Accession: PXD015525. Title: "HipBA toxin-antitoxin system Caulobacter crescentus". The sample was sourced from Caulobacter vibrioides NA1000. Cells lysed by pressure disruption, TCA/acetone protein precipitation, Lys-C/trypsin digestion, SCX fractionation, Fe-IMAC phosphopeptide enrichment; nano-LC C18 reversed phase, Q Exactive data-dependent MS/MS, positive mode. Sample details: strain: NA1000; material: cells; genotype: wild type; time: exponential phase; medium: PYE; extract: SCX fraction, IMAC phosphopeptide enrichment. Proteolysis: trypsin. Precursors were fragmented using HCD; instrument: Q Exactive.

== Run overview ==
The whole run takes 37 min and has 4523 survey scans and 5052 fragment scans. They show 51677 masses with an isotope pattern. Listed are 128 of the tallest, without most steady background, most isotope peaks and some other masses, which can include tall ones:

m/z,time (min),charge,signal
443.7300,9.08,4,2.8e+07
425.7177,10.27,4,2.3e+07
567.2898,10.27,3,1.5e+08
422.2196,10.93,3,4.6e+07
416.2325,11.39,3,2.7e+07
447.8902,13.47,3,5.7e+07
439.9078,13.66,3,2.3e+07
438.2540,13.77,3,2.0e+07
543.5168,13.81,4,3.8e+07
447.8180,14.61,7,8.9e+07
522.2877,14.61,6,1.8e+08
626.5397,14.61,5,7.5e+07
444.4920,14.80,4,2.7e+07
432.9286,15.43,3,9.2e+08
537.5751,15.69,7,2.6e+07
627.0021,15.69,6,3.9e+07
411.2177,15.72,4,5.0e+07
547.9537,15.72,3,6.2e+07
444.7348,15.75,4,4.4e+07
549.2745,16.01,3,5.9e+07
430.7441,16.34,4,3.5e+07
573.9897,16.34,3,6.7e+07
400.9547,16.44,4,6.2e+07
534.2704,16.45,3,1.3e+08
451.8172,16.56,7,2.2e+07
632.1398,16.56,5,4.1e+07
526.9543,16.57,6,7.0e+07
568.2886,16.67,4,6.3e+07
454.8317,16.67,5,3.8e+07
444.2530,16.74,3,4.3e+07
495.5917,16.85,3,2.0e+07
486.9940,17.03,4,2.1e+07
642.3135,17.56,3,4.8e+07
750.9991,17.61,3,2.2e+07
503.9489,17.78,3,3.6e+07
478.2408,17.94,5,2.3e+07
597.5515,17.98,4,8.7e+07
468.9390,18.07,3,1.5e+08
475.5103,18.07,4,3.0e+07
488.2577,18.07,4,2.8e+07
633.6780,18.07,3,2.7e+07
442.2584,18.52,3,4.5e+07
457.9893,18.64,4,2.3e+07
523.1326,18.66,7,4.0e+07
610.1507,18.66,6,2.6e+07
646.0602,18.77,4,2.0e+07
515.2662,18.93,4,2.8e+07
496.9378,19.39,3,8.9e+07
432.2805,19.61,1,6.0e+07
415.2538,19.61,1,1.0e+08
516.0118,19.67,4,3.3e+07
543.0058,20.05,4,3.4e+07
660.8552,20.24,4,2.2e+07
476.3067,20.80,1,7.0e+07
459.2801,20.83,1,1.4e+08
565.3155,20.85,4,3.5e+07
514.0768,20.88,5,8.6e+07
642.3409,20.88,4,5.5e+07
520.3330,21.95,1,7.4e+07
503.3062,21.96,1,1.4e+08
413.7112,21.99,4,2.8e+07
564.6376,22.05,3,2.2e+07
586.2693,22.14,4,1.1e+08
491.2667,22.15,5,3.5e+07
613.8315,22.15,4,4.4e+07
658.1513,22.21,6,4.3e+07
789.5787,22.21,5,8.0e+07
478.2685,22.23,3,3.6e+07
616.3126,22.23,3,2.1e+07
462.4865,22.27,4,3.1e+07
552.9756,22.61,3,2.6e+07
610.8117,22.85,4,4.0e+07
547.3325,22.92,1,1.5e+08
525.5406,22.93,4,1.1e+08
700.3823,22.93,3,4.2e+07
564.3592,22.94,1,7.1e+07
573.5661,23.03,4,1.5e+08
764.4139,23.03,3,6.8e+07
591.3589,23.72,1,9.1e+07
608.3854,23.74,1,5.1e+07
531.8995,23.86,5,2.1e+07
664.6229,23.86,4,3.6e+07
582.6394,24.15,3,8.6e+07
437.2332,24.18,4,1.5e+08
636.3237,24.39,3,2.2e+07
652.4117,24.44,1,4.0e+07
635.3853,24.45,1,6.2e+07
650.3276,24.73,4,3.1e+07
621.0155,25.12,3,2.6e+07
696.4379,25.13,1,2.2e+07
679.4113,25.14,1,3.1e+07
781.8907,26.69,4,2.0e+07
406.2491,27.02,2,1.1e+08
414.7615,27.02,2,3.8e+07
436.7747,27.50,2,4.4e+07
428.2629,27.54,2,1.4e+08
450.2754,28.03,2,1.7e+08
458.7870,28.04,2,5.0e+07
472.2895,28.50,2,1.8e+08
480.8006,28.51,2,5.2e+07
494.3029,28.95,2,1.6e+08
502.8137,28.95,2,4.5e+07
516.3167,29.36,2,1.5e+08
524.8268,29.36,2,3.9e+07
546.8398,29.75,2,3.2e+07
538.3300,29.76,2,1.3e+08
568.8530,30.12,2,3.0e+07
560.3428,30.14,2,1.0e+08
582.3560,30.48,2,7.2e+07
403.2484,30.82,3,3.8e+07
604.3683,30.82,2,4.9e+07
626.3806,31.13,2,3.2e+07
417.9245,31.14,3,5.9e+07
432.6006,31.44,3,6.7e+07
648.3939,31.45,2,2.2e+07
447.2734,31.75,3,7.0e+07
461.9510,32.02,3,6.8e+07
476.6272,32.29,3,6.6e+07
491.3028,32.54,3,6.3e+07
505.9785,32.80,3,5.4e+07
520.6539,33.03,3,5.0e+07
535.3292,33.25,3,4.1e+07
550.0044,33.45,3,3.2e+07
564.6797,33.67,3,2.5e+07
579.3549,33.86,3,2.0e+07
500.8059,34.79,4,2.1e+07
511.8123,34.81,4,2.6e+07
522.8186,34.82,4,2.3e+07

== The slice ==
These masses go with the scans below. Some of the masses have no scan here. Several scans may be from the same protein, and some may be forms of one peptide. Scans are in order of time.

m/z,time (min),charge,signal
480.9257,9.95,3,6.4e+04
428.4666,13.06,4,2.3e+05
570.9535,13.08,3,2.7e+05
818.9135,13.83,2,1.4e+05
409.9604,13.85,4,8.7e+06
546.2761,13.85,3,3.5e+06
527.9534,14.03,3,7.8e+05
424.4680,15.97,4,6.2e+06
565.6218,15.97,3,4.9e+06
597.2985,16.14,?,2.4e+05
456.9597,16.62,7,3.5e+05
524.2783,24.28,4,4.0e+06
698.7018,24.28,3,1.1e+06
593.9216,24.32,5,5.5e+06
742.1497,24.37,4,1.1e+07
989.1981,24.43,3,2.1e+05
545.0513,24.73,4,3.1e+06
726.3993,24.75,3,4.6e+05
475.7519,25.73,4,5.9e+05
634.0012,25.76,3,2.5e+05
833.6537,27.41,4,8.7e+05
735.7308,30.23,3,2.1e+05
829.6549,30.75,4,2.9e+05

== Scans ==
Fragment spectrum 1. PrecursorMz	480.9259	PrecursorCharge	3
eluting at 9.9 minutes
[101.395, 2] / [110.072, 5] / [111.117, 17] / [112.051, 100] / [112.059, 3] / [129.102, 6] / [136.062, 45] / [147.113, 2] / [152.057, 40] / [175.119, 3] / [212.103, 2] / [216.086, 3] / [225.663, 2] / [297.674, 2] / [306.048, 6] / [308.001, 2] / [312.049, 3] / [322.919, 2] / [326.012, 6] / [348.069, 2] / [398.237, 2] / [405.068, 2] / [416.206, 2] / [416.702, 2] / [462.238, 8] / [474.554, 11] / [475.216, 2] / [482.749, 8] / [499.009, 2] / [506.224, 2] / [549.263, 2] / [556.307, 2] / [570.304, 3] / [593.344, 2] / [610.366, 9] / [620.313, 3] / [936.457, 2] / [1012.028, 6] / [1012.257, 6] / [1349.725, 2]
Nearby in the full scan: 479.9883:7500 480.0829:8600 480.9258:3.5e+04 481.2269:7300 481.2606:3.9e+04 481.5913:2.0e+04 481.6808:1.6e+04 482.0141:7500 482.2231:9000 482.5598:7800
Matches:
* KRPIDPNASPM(ox)AK, 0.90
From: Cell division protein FtsA (ftsA, A0A0H3C9K0)
Ion assignments:
| m/z | ion |
|---|---|
| 147.113 | y1 |
| 462.238 | y4 |
| 549.263 | y5 |
| 620.313 | y6 |
| 416.206 | y8 2+ |
| 610.366 | b5 |
| 129.102 | y1-H2O |
| 398.237 | y4-CH4SO |
| 556.307 | y6-CH4SO |
| 593.344 | b5-NH3 |

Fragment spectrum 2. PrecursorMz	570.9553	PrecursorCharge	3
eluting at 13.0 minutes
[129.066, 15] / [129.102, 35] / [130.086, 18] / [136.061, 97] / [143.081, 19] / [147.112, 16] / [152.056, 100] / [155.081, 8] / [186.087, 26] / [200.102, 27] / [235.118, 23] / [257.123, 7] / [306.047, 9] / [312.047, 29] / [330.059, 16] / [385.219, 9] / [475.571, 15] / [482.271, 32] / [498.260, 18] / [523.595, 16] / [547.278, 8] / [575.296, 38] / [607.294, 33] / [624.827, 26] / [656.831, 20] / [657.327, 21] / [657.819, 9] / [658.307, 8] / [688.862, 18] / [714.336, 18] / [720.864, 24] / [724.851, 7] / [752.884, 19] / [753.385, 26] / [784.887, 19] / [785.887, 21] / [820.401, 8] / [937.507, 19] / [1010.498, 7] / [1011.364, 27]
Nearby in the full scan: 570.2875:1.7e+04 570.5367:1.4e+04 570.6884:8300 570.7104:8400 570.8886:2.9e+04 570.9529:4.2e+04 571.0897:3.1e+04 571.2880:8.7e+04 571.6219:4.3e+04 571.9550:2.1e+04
Matches:
* AAGAQVAM(ox)HAIGDRGNR, 0.90
From: Metal-dependent hydrolase (CCNA_00695, A0A0H3C7L1)
Ion assignments:
| m/z | ion |
|---|---|
| 607.294 | y11 2+ |
| 656.831 | y12 2+ |
| 720.864 | y13 2+ |
| 784.887 | y15 2+ |
| 523.595 | y15 3+ |
| 820.401 | y16 2+ |
| 143.081 | b2 |
| 200.102 | b3 |
| 498.260 | b6 |
| 575.296 | y11-CH4SO 2+ |
| 624.827 | y12-CH4SO 2+ |
| 688.862 | y13-CH4SO 2+ |
| 752.884 | y15-CH4SO 2+ |
| 657.327 | y12 2+ iso1 |
| 753.385 | y15-CH4SO 2+ iso1 |

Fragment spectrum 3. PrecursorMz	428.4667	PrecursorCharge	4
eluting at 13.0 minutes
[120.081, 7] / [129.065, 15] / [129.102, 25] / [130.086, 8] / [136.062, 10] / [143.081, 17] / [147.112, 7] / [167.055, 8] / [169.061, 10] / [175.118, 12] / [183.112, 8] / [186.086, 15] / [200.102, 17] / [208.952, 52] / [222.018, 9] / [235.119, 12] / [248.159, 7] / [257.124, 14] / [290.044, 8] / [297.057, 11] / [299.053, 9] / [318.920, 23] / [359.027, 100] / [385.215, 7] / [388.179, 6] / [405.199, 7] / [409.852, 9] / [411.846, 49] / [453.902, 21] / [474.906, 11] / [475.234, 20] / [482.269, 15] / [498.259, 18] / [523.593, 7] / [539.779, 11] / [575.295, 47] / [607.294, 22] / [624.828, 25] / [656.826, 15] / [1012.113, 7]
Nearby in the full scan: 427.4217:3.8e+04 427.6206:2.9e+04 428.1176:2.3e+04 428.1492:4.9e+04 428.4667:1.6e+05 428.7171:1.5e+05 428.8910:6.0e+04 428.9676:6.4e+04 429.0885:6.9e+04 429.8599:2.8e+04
The same neutral mass as scan 2, at another charge and at about the same time. Recurring here: scan 2's b2, b3, y11 2+, y12 2+ and y15 3+.
Matches:
* AAGAQVAM(ox)HAIGDRGNR, 0.90
From: Metal-dependent hydrolase (CCNA_00695, A0A0H3C7L1)
Ion assignments:
| m/z | ion |
|---|---|
| 175.118 | y1 |
| 607.294 | y11 2+ |
| 405.199 | y11 3+ |
| 656.826 | y12 2+ |
| 523.593 | y15 3+ |
| 143.081 | b2 |
| 200.102 | b3 |
| 575.295 | y11-CH4SO 2+ |
| 624.828 | y12-CH4SO 2+ |

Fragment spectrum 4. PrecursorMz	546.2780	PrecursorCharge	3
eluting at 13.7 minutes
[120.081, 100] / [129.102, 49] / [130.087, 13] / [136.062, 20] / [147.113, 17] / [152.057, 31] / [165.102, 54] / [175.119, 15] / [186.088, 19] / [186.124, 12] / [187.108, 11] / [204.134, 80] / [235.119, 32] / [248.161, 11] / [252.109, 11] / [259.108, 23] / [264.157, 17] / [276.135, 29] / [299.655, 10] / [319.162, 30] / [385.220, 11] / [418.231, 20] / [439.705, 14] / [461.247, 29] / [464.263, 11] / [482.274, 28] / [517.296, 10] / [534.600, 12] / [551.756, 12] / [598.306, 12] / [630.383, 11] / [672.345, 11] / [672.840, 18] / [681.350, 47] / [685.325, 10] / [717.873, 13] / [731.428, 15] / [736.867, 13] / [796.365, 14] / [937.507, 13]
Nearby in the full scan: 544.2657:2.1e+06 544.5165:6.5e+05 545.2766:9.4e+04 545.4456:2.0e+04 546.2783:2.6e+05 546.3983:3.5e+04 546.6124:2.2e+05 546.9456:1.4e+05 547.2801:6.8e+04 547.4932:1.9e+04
Matches:
* FQGGHNAGHTLVVDGK, 0.99
From: Adenylosuccinate synthetase (purA, B8H3C9)
Ion assignments:
| m/z | ion |
|---|---|
| 147.113 | y1 |
| 204.134 | y2 |
| 319.162 | y3 |
| 418.231 | y4 |
| 517.296 | y5 |
| 630.383 | y6 |
| 731.428 | y7 |
| 681.350 | y14 2+ |
| 276.135 | b2 |
| 129.102 | y1-H2O |
| 130.087 | y1-NH3 |
| 186.124 | y2-H2O |
| 187.108 | y2-NH3 |
| 672.345 | y14-H2O 2+ |
| 672.840 | y14-NH3 2+ |
| 259.108 | b2-NH3 |
| 186.088 | QG internal |
| 252.109 | HN internal |
| 120.081 | F immonium |

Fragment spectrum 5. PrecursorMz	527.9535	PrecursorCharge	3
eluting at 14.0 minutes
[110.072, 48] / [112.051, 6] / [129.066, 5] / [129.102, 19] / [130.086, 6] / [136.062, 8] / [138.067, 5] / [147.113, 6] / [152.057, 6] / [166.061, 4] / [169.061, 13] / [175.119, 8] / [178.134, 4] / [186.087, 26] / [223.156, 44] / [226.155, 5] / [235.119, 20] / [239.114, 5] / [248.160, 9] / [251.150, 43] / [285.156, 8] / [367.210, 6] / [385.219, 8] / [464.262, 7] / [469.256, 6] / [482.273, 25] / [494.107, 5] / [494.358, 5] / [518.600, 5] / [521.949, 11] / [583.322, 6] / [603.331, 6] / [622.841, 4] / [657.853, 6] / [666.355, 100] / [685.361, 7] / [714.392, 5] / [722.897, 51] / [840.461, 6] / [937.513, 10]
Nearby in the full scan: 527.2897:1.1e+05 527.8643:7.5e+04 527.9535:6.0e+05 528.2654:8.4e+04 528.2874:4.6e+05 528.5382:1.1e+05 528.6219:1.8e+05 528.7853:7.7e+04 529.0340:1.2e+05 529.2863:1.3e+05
Matches:
* HLSTVGREVGVNTGR, 0.90
From: Adenylosuccinate synthetase (purA, B8H3C9)
Ion assignments:
| m/z | ion |
|---|---|
| 175.119 | y1 |
| 622.841 | y12 2+ |
| 666.355 | y13 2+ |
| 722.897 | y14 2+ |
| 251.150 | b2 |
| 685.361 | y7-NH3 |
| 367.210 | b7-H2O 2+ |
| 223.156 | a2 |
| 521.949 | precursor-H2O 3+ |
| 385.219 | REV internal |
| 110.072 | H immonium |

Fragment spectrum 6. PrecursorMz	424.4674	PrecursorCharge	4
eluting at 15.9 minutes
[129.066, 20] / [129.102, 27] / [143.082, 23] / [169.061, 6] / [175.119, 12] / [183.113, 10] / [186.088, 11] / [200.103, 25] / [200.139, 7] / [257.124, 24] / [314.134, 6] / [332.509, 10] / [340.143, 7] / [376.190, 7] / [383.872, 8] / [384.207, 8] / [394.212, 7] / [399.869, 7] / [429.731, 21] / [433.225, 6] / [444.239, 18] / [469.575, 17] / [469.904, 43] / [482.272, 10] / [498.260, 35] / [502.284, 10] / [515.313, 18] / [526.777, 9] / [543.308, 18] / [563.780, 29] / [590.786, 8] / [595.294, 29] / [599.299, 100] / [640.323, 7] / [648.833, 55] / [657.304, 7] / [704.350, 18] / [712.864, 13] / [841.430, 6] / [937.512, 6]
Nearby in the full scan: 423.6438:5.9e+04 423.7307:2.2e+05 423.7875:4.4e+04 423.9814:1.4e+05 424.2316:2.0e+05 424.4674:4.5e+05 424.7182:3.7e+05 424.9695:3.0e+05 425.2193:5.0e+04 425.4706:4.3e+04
Against scan 3, this peptide measures about 16.00 Da lighter. Recurring here: scan 3's b2, b3 and y1. Shifted by that mass, divided by the ion's charge: that scan's y11 2+ to 599.299, y11 3+ to 399.869, y12 2+ to 648.833.
Matches:
* AAGAQVAMHAIGDRGNR, 0.99
From: Metal-dependent hydrolase (CCNA_00695, A0A0H3C7L1)
Ion assignments:
| m/z | ion |
|---|---|
| 175.119 | y1 |
| 502.284 | y4 |
| 394.212 | y7 2+ |
| 429.731 | y8 2+ |
| 332.509 | y9 3+ |
| 563.780 | y10 2+ |
| 376.190 | y10 3+ |
| 599.299 | y11 2+ |
| 399.869 | y11 3+ |
| 648.833 | y12 2+ |
| 712.864 | y13 2+ |
| 143.082 | b2 |
| 200.103 | b3 |
| 469.575 | b15 3+ |
| 657.304 | y6-NH3 |
| 841.430 | y8-NH3 |
| 590.786 | y11-NH3 2+ |
| 640.323 | y12-NH3 2+ |
| 704.350 | y13-NH3 2+ |
| 129.066 | AG internal |
| 257.124 | GAQ internal |
| 340.143 | AMH internal |

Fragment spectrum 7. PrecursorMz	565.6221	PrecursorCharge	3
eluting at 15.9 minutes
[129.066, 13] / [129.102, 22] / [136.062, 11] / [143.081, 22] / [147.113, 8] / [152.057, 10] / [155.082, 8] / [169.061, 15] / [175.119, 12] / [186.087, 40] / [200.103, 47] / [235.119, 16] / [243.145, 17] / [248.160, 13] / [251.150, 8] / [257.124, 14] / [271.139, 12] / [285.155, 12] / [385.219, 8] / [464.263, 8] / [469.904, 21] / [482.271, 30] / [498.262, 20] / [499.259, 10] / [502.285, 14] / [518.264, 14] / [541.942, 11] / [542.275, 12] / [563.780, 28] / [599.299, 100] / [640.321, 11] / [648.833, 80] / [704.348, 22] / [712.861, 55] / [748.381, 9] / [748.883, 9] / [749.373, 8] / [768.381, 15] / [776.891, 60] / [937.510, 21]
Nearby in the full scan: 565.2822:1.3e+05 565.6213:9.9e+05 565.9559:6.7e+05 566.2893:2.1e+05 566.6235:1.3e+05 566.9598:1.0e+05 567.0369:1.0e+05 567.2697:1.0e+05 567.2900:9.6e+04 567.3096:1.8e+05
Same neutral mass as scan 6, at another charge and at about the same time. The peaks in common include scan 6's b2, b3, y1, y4, y10 2+, y11 2+, y12 2+ and y13 2+.
Matches:
* AAGAQVAMHAIGDRGNR, 0.99
From: Metal-dependent hydrolase (CCNA_00695, A0A0H3C7L1)
Ion assignments:
| m/z | ion |
|---|---|
| 175.119 | y1 |
| 502.285 | y4 |
| 563.780 | y10 2+ |
| 599.299 | y11 2+ |
| 648.833 | y12 2+ |
| 712.861 | y13 2+ |
| 748.381 | y14 2+ |
| 499.259 | y14 3+ |
| 776.891 | y15 2+ |
| 518.264 | y15 3+ |
| 541.942 | y16 3+ |
| 143.081 | b2 |
| 200.103 | b3 |
| 271.139 | b4 |
| 498.262 | b6 |
| 640.321 | y12-NH3 2+ |
| 704.348 | y13-NH3 2+ |
| 768.381 | y15-NH3 2+ |
| 243.145 | a4 |
| 129.066 | AG internal |
| 257.124 | GAQ internal |
| 542.275 | y16 3+ iso1 |
| 748.883 | y14 2+ iso1 |

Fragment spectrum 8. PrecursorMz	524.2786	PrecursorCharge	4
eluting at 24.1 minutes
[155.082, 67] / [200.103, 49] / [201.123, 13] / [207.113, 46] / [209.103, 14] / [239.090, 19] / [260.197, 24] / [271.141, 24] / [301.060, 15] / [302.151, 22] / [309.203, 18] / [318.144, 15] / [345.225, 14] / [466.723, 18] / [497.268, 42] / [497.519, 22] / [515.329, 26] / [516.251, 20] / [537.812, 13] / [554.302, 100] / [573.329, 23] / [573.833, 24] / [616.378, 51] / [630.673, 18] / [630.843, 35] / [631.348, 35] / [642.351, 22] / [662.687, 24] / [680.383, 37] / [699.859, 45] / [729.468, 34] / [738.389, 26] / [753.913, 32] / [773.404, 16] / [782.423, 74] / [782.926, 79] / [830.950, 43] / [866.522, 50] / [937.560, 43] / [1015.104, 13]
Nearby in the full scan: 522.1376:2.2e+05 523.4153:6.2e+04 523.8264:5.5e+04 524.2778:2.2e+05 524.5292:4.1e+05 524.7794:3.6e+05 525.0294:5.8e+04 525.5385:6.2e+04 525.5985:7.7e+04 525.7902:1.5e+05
Matches:
* GAAAYPGFVDAHAHLTGIGLR, 0.99
From: Metal-dependent hydrolase (CCNA_00695, A0A0H3C7L1)
Ion assignments:
| m/z | ion |
|---|---|
| 345.225 | y3 |
| 515.329 | y5 |
| 616.378 | y6 |
| 729.468 | y7 |
| 866.522 | y8 |
| 937.560 | y9 |
| 537.812 | y10 2+ |
| 573.329 | y11 2+ |
| 630.843 | y12 2+ |
| 680.383 | y13 2+ |
| 753.913 | y14 2+ |
| 782.423 | y15 2+ |
| 830.950 | y16 2+ |
| 554.302 | y16 3+ |
| 200.103 | b3 |
| 271.141 | b4 |
| 155.082 | PG internal |
| 209.103 | AH internal |
| 302.151 | PGF internal |
| 318.144 | YPG internal |
| 573.833 | y11 2+ iso1 |
| 631.348 | y12 2+ iso1 |
| 782.926 | y15 2+ iso1 |

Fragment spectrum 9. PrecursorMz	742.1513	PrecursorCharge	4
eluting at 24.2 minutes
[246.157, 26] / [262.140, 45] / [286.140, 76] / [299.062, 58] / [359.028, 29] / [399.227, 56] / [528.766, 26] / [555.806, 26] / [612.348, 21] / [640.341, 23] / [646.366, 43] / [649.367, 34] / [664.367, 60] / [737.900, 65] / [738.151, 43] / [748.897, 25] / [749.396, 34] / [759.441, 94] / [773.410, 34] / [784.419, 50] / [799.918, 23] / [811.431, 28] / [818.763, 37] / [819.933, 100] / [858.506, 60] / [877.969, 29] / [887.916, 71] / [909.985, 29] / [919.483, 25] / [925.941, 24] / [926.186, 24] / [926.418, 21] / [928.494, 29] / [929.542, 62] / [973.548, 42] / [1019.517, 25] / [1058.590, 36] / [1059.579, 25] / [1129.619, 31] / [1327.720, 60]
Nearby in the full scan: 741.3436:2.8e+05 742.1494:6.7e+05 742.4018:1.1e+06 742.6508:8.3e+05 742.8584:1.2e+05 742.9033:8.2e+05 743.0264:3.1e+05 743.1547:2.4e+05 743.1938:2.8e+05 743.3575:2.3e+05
Matches:
* GDLLIHGGPIHTGVEAAPTAEAVLIRDDK, 0.99
From: Metal-dependent hydrolase (CCNA_00695, A0A0H3C7L1)
Ion assignments:
| m/z | ion |
|---|---|
| 262.140 | y2 |
| 759.441 | y6 |
| 858.506 | y7 |
| 929.542 | y8 |
| 1058.590 | y9 |
| 1129.619 | y10 |
| 1327.720 | y12 |
| 664.367 | y12 2+ |
| 799.918 | y15 2+ |
| 877.969 | y17 2+ |
| 928.494 | y18 2+ |
| 818.763 | y24 3+ |
| 286.140 | b3 |
| 399.227 | b4 |
| 649.367 | b6 |
| 973.548 | b10 |
| 555.806 | b11 2+ |
| 748.897 | b15 2+ |
| 784.419 | b16 2+ |
| 819.933 | b17 2+ |
| 919.483 | y18-H2O 2+ |
| 909.985 | b19-H2O 2+ |
| 737.900 | precursor-NH3 4+ |
| 738.151 | precursor-NH3 4+ iso1 |
| 749.396 | b15 2+ iso1 |

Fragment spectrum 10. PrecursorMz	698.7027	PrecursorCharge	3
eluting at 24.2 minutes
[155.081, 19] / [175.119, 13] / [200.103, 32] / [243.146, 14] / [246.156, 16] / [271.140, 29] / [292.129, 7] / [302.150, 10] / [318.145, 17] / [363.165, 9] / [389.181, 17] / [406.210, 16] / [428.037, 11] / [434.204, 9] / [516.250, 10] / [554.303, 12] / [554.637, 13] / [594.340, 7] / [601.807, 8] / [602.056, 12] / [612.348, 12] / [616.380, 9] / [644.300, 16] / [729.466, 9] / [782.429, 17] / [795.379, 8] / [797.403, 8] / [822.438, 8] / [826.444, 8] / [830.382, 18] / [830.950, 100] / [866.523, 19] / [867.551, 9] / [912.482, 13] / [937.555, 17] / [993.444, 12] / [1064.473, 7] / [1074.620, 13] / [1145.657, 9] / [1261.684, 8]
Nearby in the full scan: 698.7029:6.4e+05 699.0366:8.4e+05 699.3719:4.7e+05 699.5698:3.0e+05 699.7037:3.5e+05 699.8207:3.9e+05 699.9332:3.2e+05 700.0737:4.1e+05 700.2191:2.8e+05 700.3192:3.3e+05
The same neutral mass as scan 8, in a different charge state and at about the same time. Shared peaks include scan 8's b3, b4, y6, y7, y8, y9, y15 2+ and y16 2+.
Matches:
* GAAAYPGFVDAHAHLTGIGLR, 0.99
From: Metal-dependent hydrolase (CCNA_00695, A0A0H3C7L1)
Ion assignments:
| m/z | ion |
|---|---|
| 175.119 | y1 |
| 616.380 | y6 |
| 729.466 | y7 |
| 866.523 | y8 |
| 937.555 | y9 |
| 1074.620 | y10 |
| 1145.657 | y11 |
| 782.429 | y15 2+ |
| 830.950 | y16 2+ |
| 912.482 | y17 2+ |
| 200.103 | b3 |
| 271.140 | b4 |
| 434.204 | b5 |
| 822.438 | y16-NH3 2+ |
| 243.146 | a4 |
| 406.210 | a5 |
| 155.081 | PG internal |
| 302.150 | PGF internal |
| 318.145 | YPG internal |
| 389.181 | AYPG internal |
| 516.250 | PGFVD internal |

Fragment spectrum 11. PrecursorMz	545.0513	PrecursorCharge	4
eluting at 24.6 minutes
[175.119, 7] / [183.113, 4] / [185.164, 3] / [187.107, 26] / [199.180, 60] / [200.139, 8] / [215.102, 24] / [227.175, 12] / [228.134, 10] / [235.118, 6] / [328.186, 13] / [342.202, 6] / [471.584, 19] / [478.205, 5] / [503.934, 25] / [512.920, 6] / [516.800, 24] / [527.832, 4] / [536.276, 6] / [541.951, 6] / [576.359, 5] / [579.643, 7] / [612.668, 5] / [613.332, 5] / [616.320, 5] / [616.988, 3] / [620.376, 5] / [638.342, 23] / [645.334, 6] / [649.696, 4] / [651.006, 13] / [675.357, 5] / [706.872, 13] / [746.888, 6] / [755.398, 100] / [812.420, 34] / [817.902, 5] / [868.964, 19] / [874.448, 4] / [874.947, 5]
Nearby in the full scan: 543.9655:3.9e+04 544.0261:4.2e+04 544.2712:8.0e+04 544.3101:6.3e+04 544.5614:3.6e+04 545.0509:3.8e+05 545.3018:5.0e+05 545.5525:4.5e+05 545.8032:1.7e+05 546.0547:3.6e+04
Matches:
* LIDVLNPHNEPGRLTLYGR, 0.99
From: Phospho-2-dehydro-3-deoxyheptonate aldolase (CCNA_02385, A0A0H3CBY3)
Ion assignments:
| m/z | ion |
|---|---|
| 175.119 | y1 |
| 516.800 | y9 2+ |
| 638.342 | y11 2+ |
| 706.872 | y12 2+ |
| 471.584 | y12 3+ |
| 755.398 | y13 2+ |
| 503.934 | y13 3+ |
| 812.420 | y14 2+ |
| 541.951 | y14 3+ |
| 868.964 | y15 2+ |
| 579.643 | y15 3+ |
| 612.668 | y16 3+ |
| 651.006 | y17 3+ |
| 227.175 | b2 |
| 342.202 | b3 |
| 746.888 | y13-NH3 2+ |
| 199.180 | a2 |
| 187.107 | DV-CO internal |
| 200.139 | LN-CO internal |
| 215.102 | DV internal |
| 228.134 | LN internal |
| 235.118 | PH internal |
| 328.186 | IDV internal |
| 478.205 | PHNE internal |

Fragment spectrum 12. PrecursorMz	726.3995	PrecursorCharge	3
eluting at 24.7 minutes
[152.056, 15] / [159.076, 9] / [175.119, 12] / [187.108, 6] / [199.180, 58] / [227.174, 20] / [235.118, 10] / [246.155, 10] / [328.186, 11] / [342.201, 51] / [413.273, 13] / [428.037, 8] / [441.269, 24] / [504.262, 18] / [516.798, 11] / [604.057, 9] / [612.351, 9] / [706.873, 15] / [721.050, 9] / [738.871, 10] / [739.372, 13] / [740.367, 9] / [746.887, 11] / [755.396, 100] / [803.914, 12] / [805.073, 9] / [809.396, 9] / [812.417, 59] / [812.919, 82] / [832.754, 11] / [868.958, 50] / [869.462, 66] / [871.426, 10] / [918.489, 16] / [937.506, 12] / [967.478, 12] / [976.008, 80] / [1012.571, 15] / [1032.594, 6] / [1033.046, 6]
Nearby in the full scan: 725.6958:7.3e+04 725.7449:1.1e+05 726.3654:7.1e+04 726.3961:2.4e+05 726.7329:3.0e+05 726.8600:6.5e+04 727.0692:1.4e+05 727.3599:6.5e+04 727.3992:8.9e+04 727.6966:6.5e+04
The same neutral mass as scan 11, at another charge and at about the same time. The peaks in common include that scan's b2, b3, y1, y9 2+, y12 2+, y13 2+, y14 2+ and y15 2+.
Matches:
* LIDVLNPHNEPGRLTLYGR, 0.90
From: Phospho-2-dehydro-3-deoxyheptonate aldolase (CCNA_02385, A0A0H3CBY3)
Ion assignments:
| m/z | ion |
|---|---|
| 175.119 | y1 |
| 1032.594 | y9 |
| 516.798 | y9 2+ |
| 706.873 | y12 2+ |
| 755.396 | y13 2+ |
| 812.417 | y14 2+ |
| 868.958 | y15 2+ |
| 918.489 | y16 2+ |
| 976.008 | y17 2+ |
| 227.174 | b2 |
| 342.201 | b3 |
| 441.269 | b4 |
| 746.887 | y13-NH3 2+ |
| 199.180 | a2 |
| 413.273 | a4 |
| 235.118 | PH internal |
| 328.186 | IDV internal |
| 812.919 | y14 2+ iso1 |
| 869.462 | y15 2+ iso1 |

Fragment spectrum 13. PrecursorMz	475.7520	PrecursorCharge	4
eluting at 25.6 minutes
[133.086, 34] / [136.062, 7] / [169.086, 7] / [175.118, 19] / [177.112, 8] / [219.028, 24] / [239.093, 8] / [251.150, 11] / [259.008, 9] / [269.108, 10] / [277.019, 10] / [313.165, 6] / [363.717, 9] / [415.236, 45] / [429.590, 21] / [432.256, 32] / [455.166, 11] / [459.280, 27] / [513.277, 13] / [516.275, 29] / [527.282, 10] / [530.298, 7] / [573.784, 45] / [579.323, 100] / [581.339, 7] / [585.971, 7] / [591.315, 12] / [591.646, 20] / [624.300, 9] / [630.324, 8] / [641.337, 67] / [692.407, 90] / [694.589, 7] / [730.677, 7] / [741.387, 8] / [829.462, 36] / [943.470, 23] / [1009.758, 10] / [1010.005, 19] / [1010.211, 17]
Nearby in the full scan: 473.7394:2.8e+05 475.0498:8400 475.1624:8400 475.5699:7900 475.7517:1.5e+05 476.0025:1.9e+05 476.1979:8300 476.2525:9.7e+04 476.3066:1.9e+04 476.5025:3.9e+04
Matches:
* GAIRENIDAMHLFGVTR, 0.99
From: Methyltransferase (CCNA_00227, A0A0H3C429)
Ion assignments:
| m/z | ion |
|---|---|
| 175.118 | y1 |
| 432.256 | y4 |
| 579.323 | y5 |
| 692.407 | y6 |
| 829.462 | y7 |
| 415.236 | y7 2+ |
| 516.275 | y9 2+ |
| 573.784 | y10 2+ |
| 630.324 | y11 2+ |
| 591.315 | y15 3+ |
| 641.337 | b6 |
| 943.470 | y8-NH3 |
| 624.300 | b6-NH3 |
| 251.150 | HL internal |
| 269.108 | MH internal |
| 513.277 | IREN internal |
| 591.646 | y15 3+ iso1 |

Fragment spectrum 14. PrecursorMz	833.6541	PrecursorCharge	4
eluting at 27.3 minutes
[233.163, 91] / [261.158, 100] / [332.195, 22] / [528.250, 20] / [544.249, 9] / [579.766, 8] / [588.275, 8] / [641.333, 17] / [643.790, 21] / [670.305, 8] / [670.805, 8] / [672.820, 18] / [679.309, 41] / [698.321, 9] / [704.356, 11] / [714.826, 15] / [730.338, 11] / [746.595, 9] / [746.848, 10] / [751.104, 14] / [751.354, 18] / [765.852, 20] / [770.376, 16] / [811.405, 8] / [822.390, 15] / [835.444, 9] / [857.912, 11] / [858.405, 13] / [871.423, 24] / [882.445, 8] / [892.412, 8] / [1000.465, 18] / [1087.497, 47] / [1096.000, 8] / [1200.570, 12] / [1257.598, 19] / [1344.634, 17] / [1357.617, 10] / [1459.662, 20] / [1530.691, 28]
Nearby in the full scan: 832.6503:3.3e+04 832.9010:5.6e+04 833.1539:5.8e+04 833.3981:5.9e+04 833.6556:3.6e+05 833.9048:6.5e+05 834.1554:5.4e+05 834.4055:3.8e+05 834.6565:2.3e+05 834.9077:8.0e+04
Matches:
* FLAPGTAYAHIAM(ox)EQAIADSGLSETELSHER, 0.50
* FLAPGTAYAHIAM(ox)EQAIADSGLSETEISHER, 0.50
From: 3-oxoacyl-[acyl-carrier-protein] synthase 1 (CCNA_03835, A0A0H3CCM3)
Ion assignments, assuming the first:
| m/z | ion |
|---|---|
| 528.250 | y4 |
| 641.333 | y5 |
| 770.376 | y6 |
| 871.423 | y7 |
| 1000.465 | y8 |
| 1087.497 | y9 |
| 544.249 | y9 2+ |
| 1200.570 | y10 |
| 1257.598 | y11 |
| 1344.634 | y12 |
| 672.820 | y12 2+ |
| 1459.662 | y13 |
| 730.338 | y13 2+ |
| 1530.691 | y14 |
| 765.852 | y14 2+ |
| 822.390 | y15 2+ |
| 857.912 | y16 2+ |
| 261.158 | b2 |
| 332.195 | b3 |
| 233.163 | a2 |

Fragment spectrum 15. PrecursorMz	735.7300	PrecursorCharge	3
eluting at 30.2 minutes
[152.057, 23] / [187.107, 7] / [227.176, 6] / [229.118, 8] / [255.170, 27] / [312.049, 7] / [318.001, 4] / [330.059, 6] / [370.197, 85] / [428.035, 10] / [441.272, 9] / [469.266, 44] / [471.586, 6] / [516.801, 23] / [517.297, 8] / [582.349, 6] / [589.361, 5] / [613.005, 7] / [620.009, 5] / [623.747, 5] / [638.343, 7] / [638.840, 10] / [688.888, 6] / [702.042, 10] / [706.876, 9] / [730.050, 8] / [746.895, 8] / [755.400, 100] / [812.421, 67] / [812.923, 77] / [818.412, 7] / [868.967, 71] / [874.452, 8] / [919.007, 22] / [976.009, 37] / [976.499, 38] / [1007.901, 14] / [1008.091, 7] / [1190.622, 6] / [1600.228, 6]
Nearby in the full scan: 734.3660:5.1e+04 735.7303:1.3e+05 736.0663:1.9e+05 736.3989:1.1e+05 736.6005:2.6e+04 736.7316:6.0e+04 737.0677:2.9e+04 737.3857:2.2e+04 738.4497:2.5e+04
Matches:
* (fo)-LIDVLNPHNEPGRLTLYGR, 0.40
* something else, 0.60
From: Phospho-2-dehydro-3-deoxyheptonate aldolase (CCNA_02385, A0A0H3CBY3), if the peptide is right
Ion assignments:
| m/z | ion |
|---|---|
| 516.801 | y9 2+ |
| 638.343 | y11 2+ |
| 706.876 | y12 2+ |
| 755.400 | y13 2+ |
| 812.421 | y14 2+ |
| 868.967 | y15 2+ |
| 976.009 | y17 2+ |
| 255.170 | b2 |
| 370.197 | b3 |
| 469.266 | b4 |
| 582.349 | b5 |
| 227.176 | a2 |
| 441.272 | a4 |
| 730.050 | precursor-NH3 3+ |
| 229.118 | ID internal |
| 638.840 | y11 2+ iso1 |
| 812.923 | y14 2+ iso1 |

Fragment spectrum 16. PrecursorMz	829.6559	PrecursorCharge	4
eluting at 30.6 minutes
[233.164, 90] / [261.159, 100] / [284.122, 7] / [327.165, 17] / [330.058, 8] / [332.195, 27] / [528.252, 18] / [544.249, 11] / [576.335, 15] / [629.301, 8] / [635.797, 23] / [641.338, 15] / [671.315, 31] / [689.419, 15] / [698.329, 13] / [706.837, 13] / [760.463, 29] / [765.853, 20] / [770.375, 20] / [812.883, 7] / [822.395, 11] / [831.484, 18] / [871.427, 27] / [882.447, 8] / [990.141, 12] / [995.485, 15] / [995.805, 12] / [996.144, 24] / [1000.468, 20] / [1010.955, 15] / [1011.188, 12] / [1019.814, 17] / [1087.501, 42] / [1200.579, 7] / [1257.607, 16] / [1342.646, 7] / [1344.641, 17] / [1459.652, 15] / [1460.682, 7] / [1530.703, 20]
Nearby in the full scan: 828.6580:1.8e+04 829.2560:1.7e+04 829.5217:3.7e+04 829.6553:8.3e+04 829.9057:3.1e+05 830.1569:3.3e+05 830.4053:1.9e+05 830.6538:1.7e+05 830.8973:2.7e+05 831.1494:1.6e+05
Matches:
* FLAPGTAYAHIAMEQAIADSGLSETELSHER, 0.45
* FLAPGTAYAHIAMEQAIADSGLSETEISHER, 0.45
From: 3-oxoacyl-[acyl-carrier-protein] synthase 1 (CCNA_03835, A0A0H3CCM3)
Ion assignments, assuming the first:
| m/z | ion |
|---|---|
| 528.252 | y4 |
| 641.338 | y5 |
| 770.375 | y6 |
| 871.427 | y7 |
| 1000.468 | y8 |
| 1087.501 | y9 |
| 544.249 | y9 2+ |
| 1200.579 | y10 |
| 1257.607 | y11 |
| 629.301 | y11 2+ |
| 1344.641 | y12 |
| 1459.652 | y13 |
| 1530.703 | y14 |
| 765.853 | y14 2+ |
| 822.395 | y15 2+ |
| 995.485 | y28 3+ |
| 261.159 | b2 |
| 332.195 | b3 |
| 233.164 | a2 |
| 327.165 | APGT internal |

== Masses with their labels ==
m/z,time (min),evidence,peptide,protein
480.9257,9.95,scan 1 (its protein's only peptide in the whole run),KRPIDPNASPM(ox)AK,ftsA (rests on one peptide)
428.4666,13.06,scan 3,AAGAQVAM(ox)HAIGDRGNR,Metal-dependent hydrolase (A0A0H3C7L1)
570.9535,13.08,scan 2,AAGAQVAM(ox)HAIGDRGNR,Metal-dependent hydrolase (A0A0H3C7L1)
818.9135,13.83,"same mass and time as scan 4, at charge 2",FQGGHNAGHTLVVDGK,purA
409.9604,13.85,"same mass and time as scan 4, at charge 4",FQGGHNAGHTLVVDGK,purA
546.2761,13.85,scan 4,FQGGHNAGHTLVVDGK,purA
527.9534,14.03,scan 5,HLSTVGREVGVNTGR,purA
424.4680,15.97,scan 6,AAGAQVAMHAIGDRGNR,Metal-dependent hydrolase (A0A0H3C7L1)
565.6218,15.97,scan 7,AAGAQVAMHAIGDRGNR,Metal-dependent hydrolase (A0A0H3C7L1)
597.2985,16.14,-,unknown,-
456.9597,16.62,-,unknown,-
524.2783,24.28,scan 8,GAAAYPGFVDAHAHLTGIGLR,Metal-dependent hydrolase (A0A0H3C7L1)
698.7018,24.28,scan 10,GAAAYPGFVDAHAHLTGIGLR,Metal-dependent hydrolase (A0A0H3C7L1)
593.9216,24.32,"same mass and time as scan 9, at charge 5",GDLLIHGGPIHTGVEAAPTAEAVLIRDDK,Metal-dependent hydrolase (A0A0H3C7L1)
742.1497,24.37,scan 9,GDLLIHGGPIHTGVEAAPTAEAVLIRDDK,Metal-dependent hydrolase (A0A0H3C7L1)
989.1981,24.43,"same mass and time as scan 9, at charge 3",GDLLIHGGPIHTGVEAAPTAEAVLIRDDK,Metal-dependent hydrolase (A0A0H3C7L1)
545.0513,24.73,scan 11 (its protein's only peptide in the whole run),LIDVLNPHNEPGRLTLYGR,Phospho-2-dehydro-3-deoxyheptonate aldolase (A0A0H3CBY3) (rests on one peptide)
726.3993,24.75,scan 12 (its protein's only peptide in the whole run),LIDVLNPHNEPGRLTLYGR,Phospho-2-dehydro-3-deoxyheptonate aldolase (A0A0H3CBY3) (rests on one peptide)
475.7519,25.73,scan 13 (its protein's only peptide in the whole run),GAIRENIDAMHLFGVTR,Methyltransferase (A0A0H3C429) (rests on one peptide)
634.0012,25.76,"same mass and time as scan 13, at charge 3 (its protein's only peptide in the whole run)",GAIRENIDAMHLFGVTR,Methyltransferase (A0A0H3C429) (rests on one peptide)
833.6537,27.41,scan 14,FLAPGTAYAHIAM(ox)EQAIADSGLSETELSHER (I or L uncertain),3-oxoacyl-[acyl-carrier-protein] synthase 1 (A0A0H3CCM3)
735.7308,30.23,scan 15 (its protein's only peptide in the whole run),(fo)-LIDVLNPHNEPGRLTLYGR (only a guess),"Phospho-2-dehydro-3-deoxyheptonate aldolase (A0A0H3CBY3), if the peptide is right (rests on one peptide)"
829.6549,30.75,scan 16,FLAPGTAYAHIAMEQAIADSGLSETELSHER (I or L uncertain),3-oxoacyl-[acyl-carrier-protein] synthase 1 (A0A0H3CCM3)

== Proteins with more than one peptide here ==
- Scans 2, 3, 6, 7, 8, 9 and 10: 3 peptides of Metal-dependent hydrolase (CCNA_00695, A0A0H3C7L1). These scans cover residues 21-49, 74-94 and 340-356 of its 544 residues.
- Scans 4 and 5: 2 peptides of Adenylosuccinate synthetase (purA, B8H3C9). These scans cover residues 33-48 and 287-301 of its 428 residues.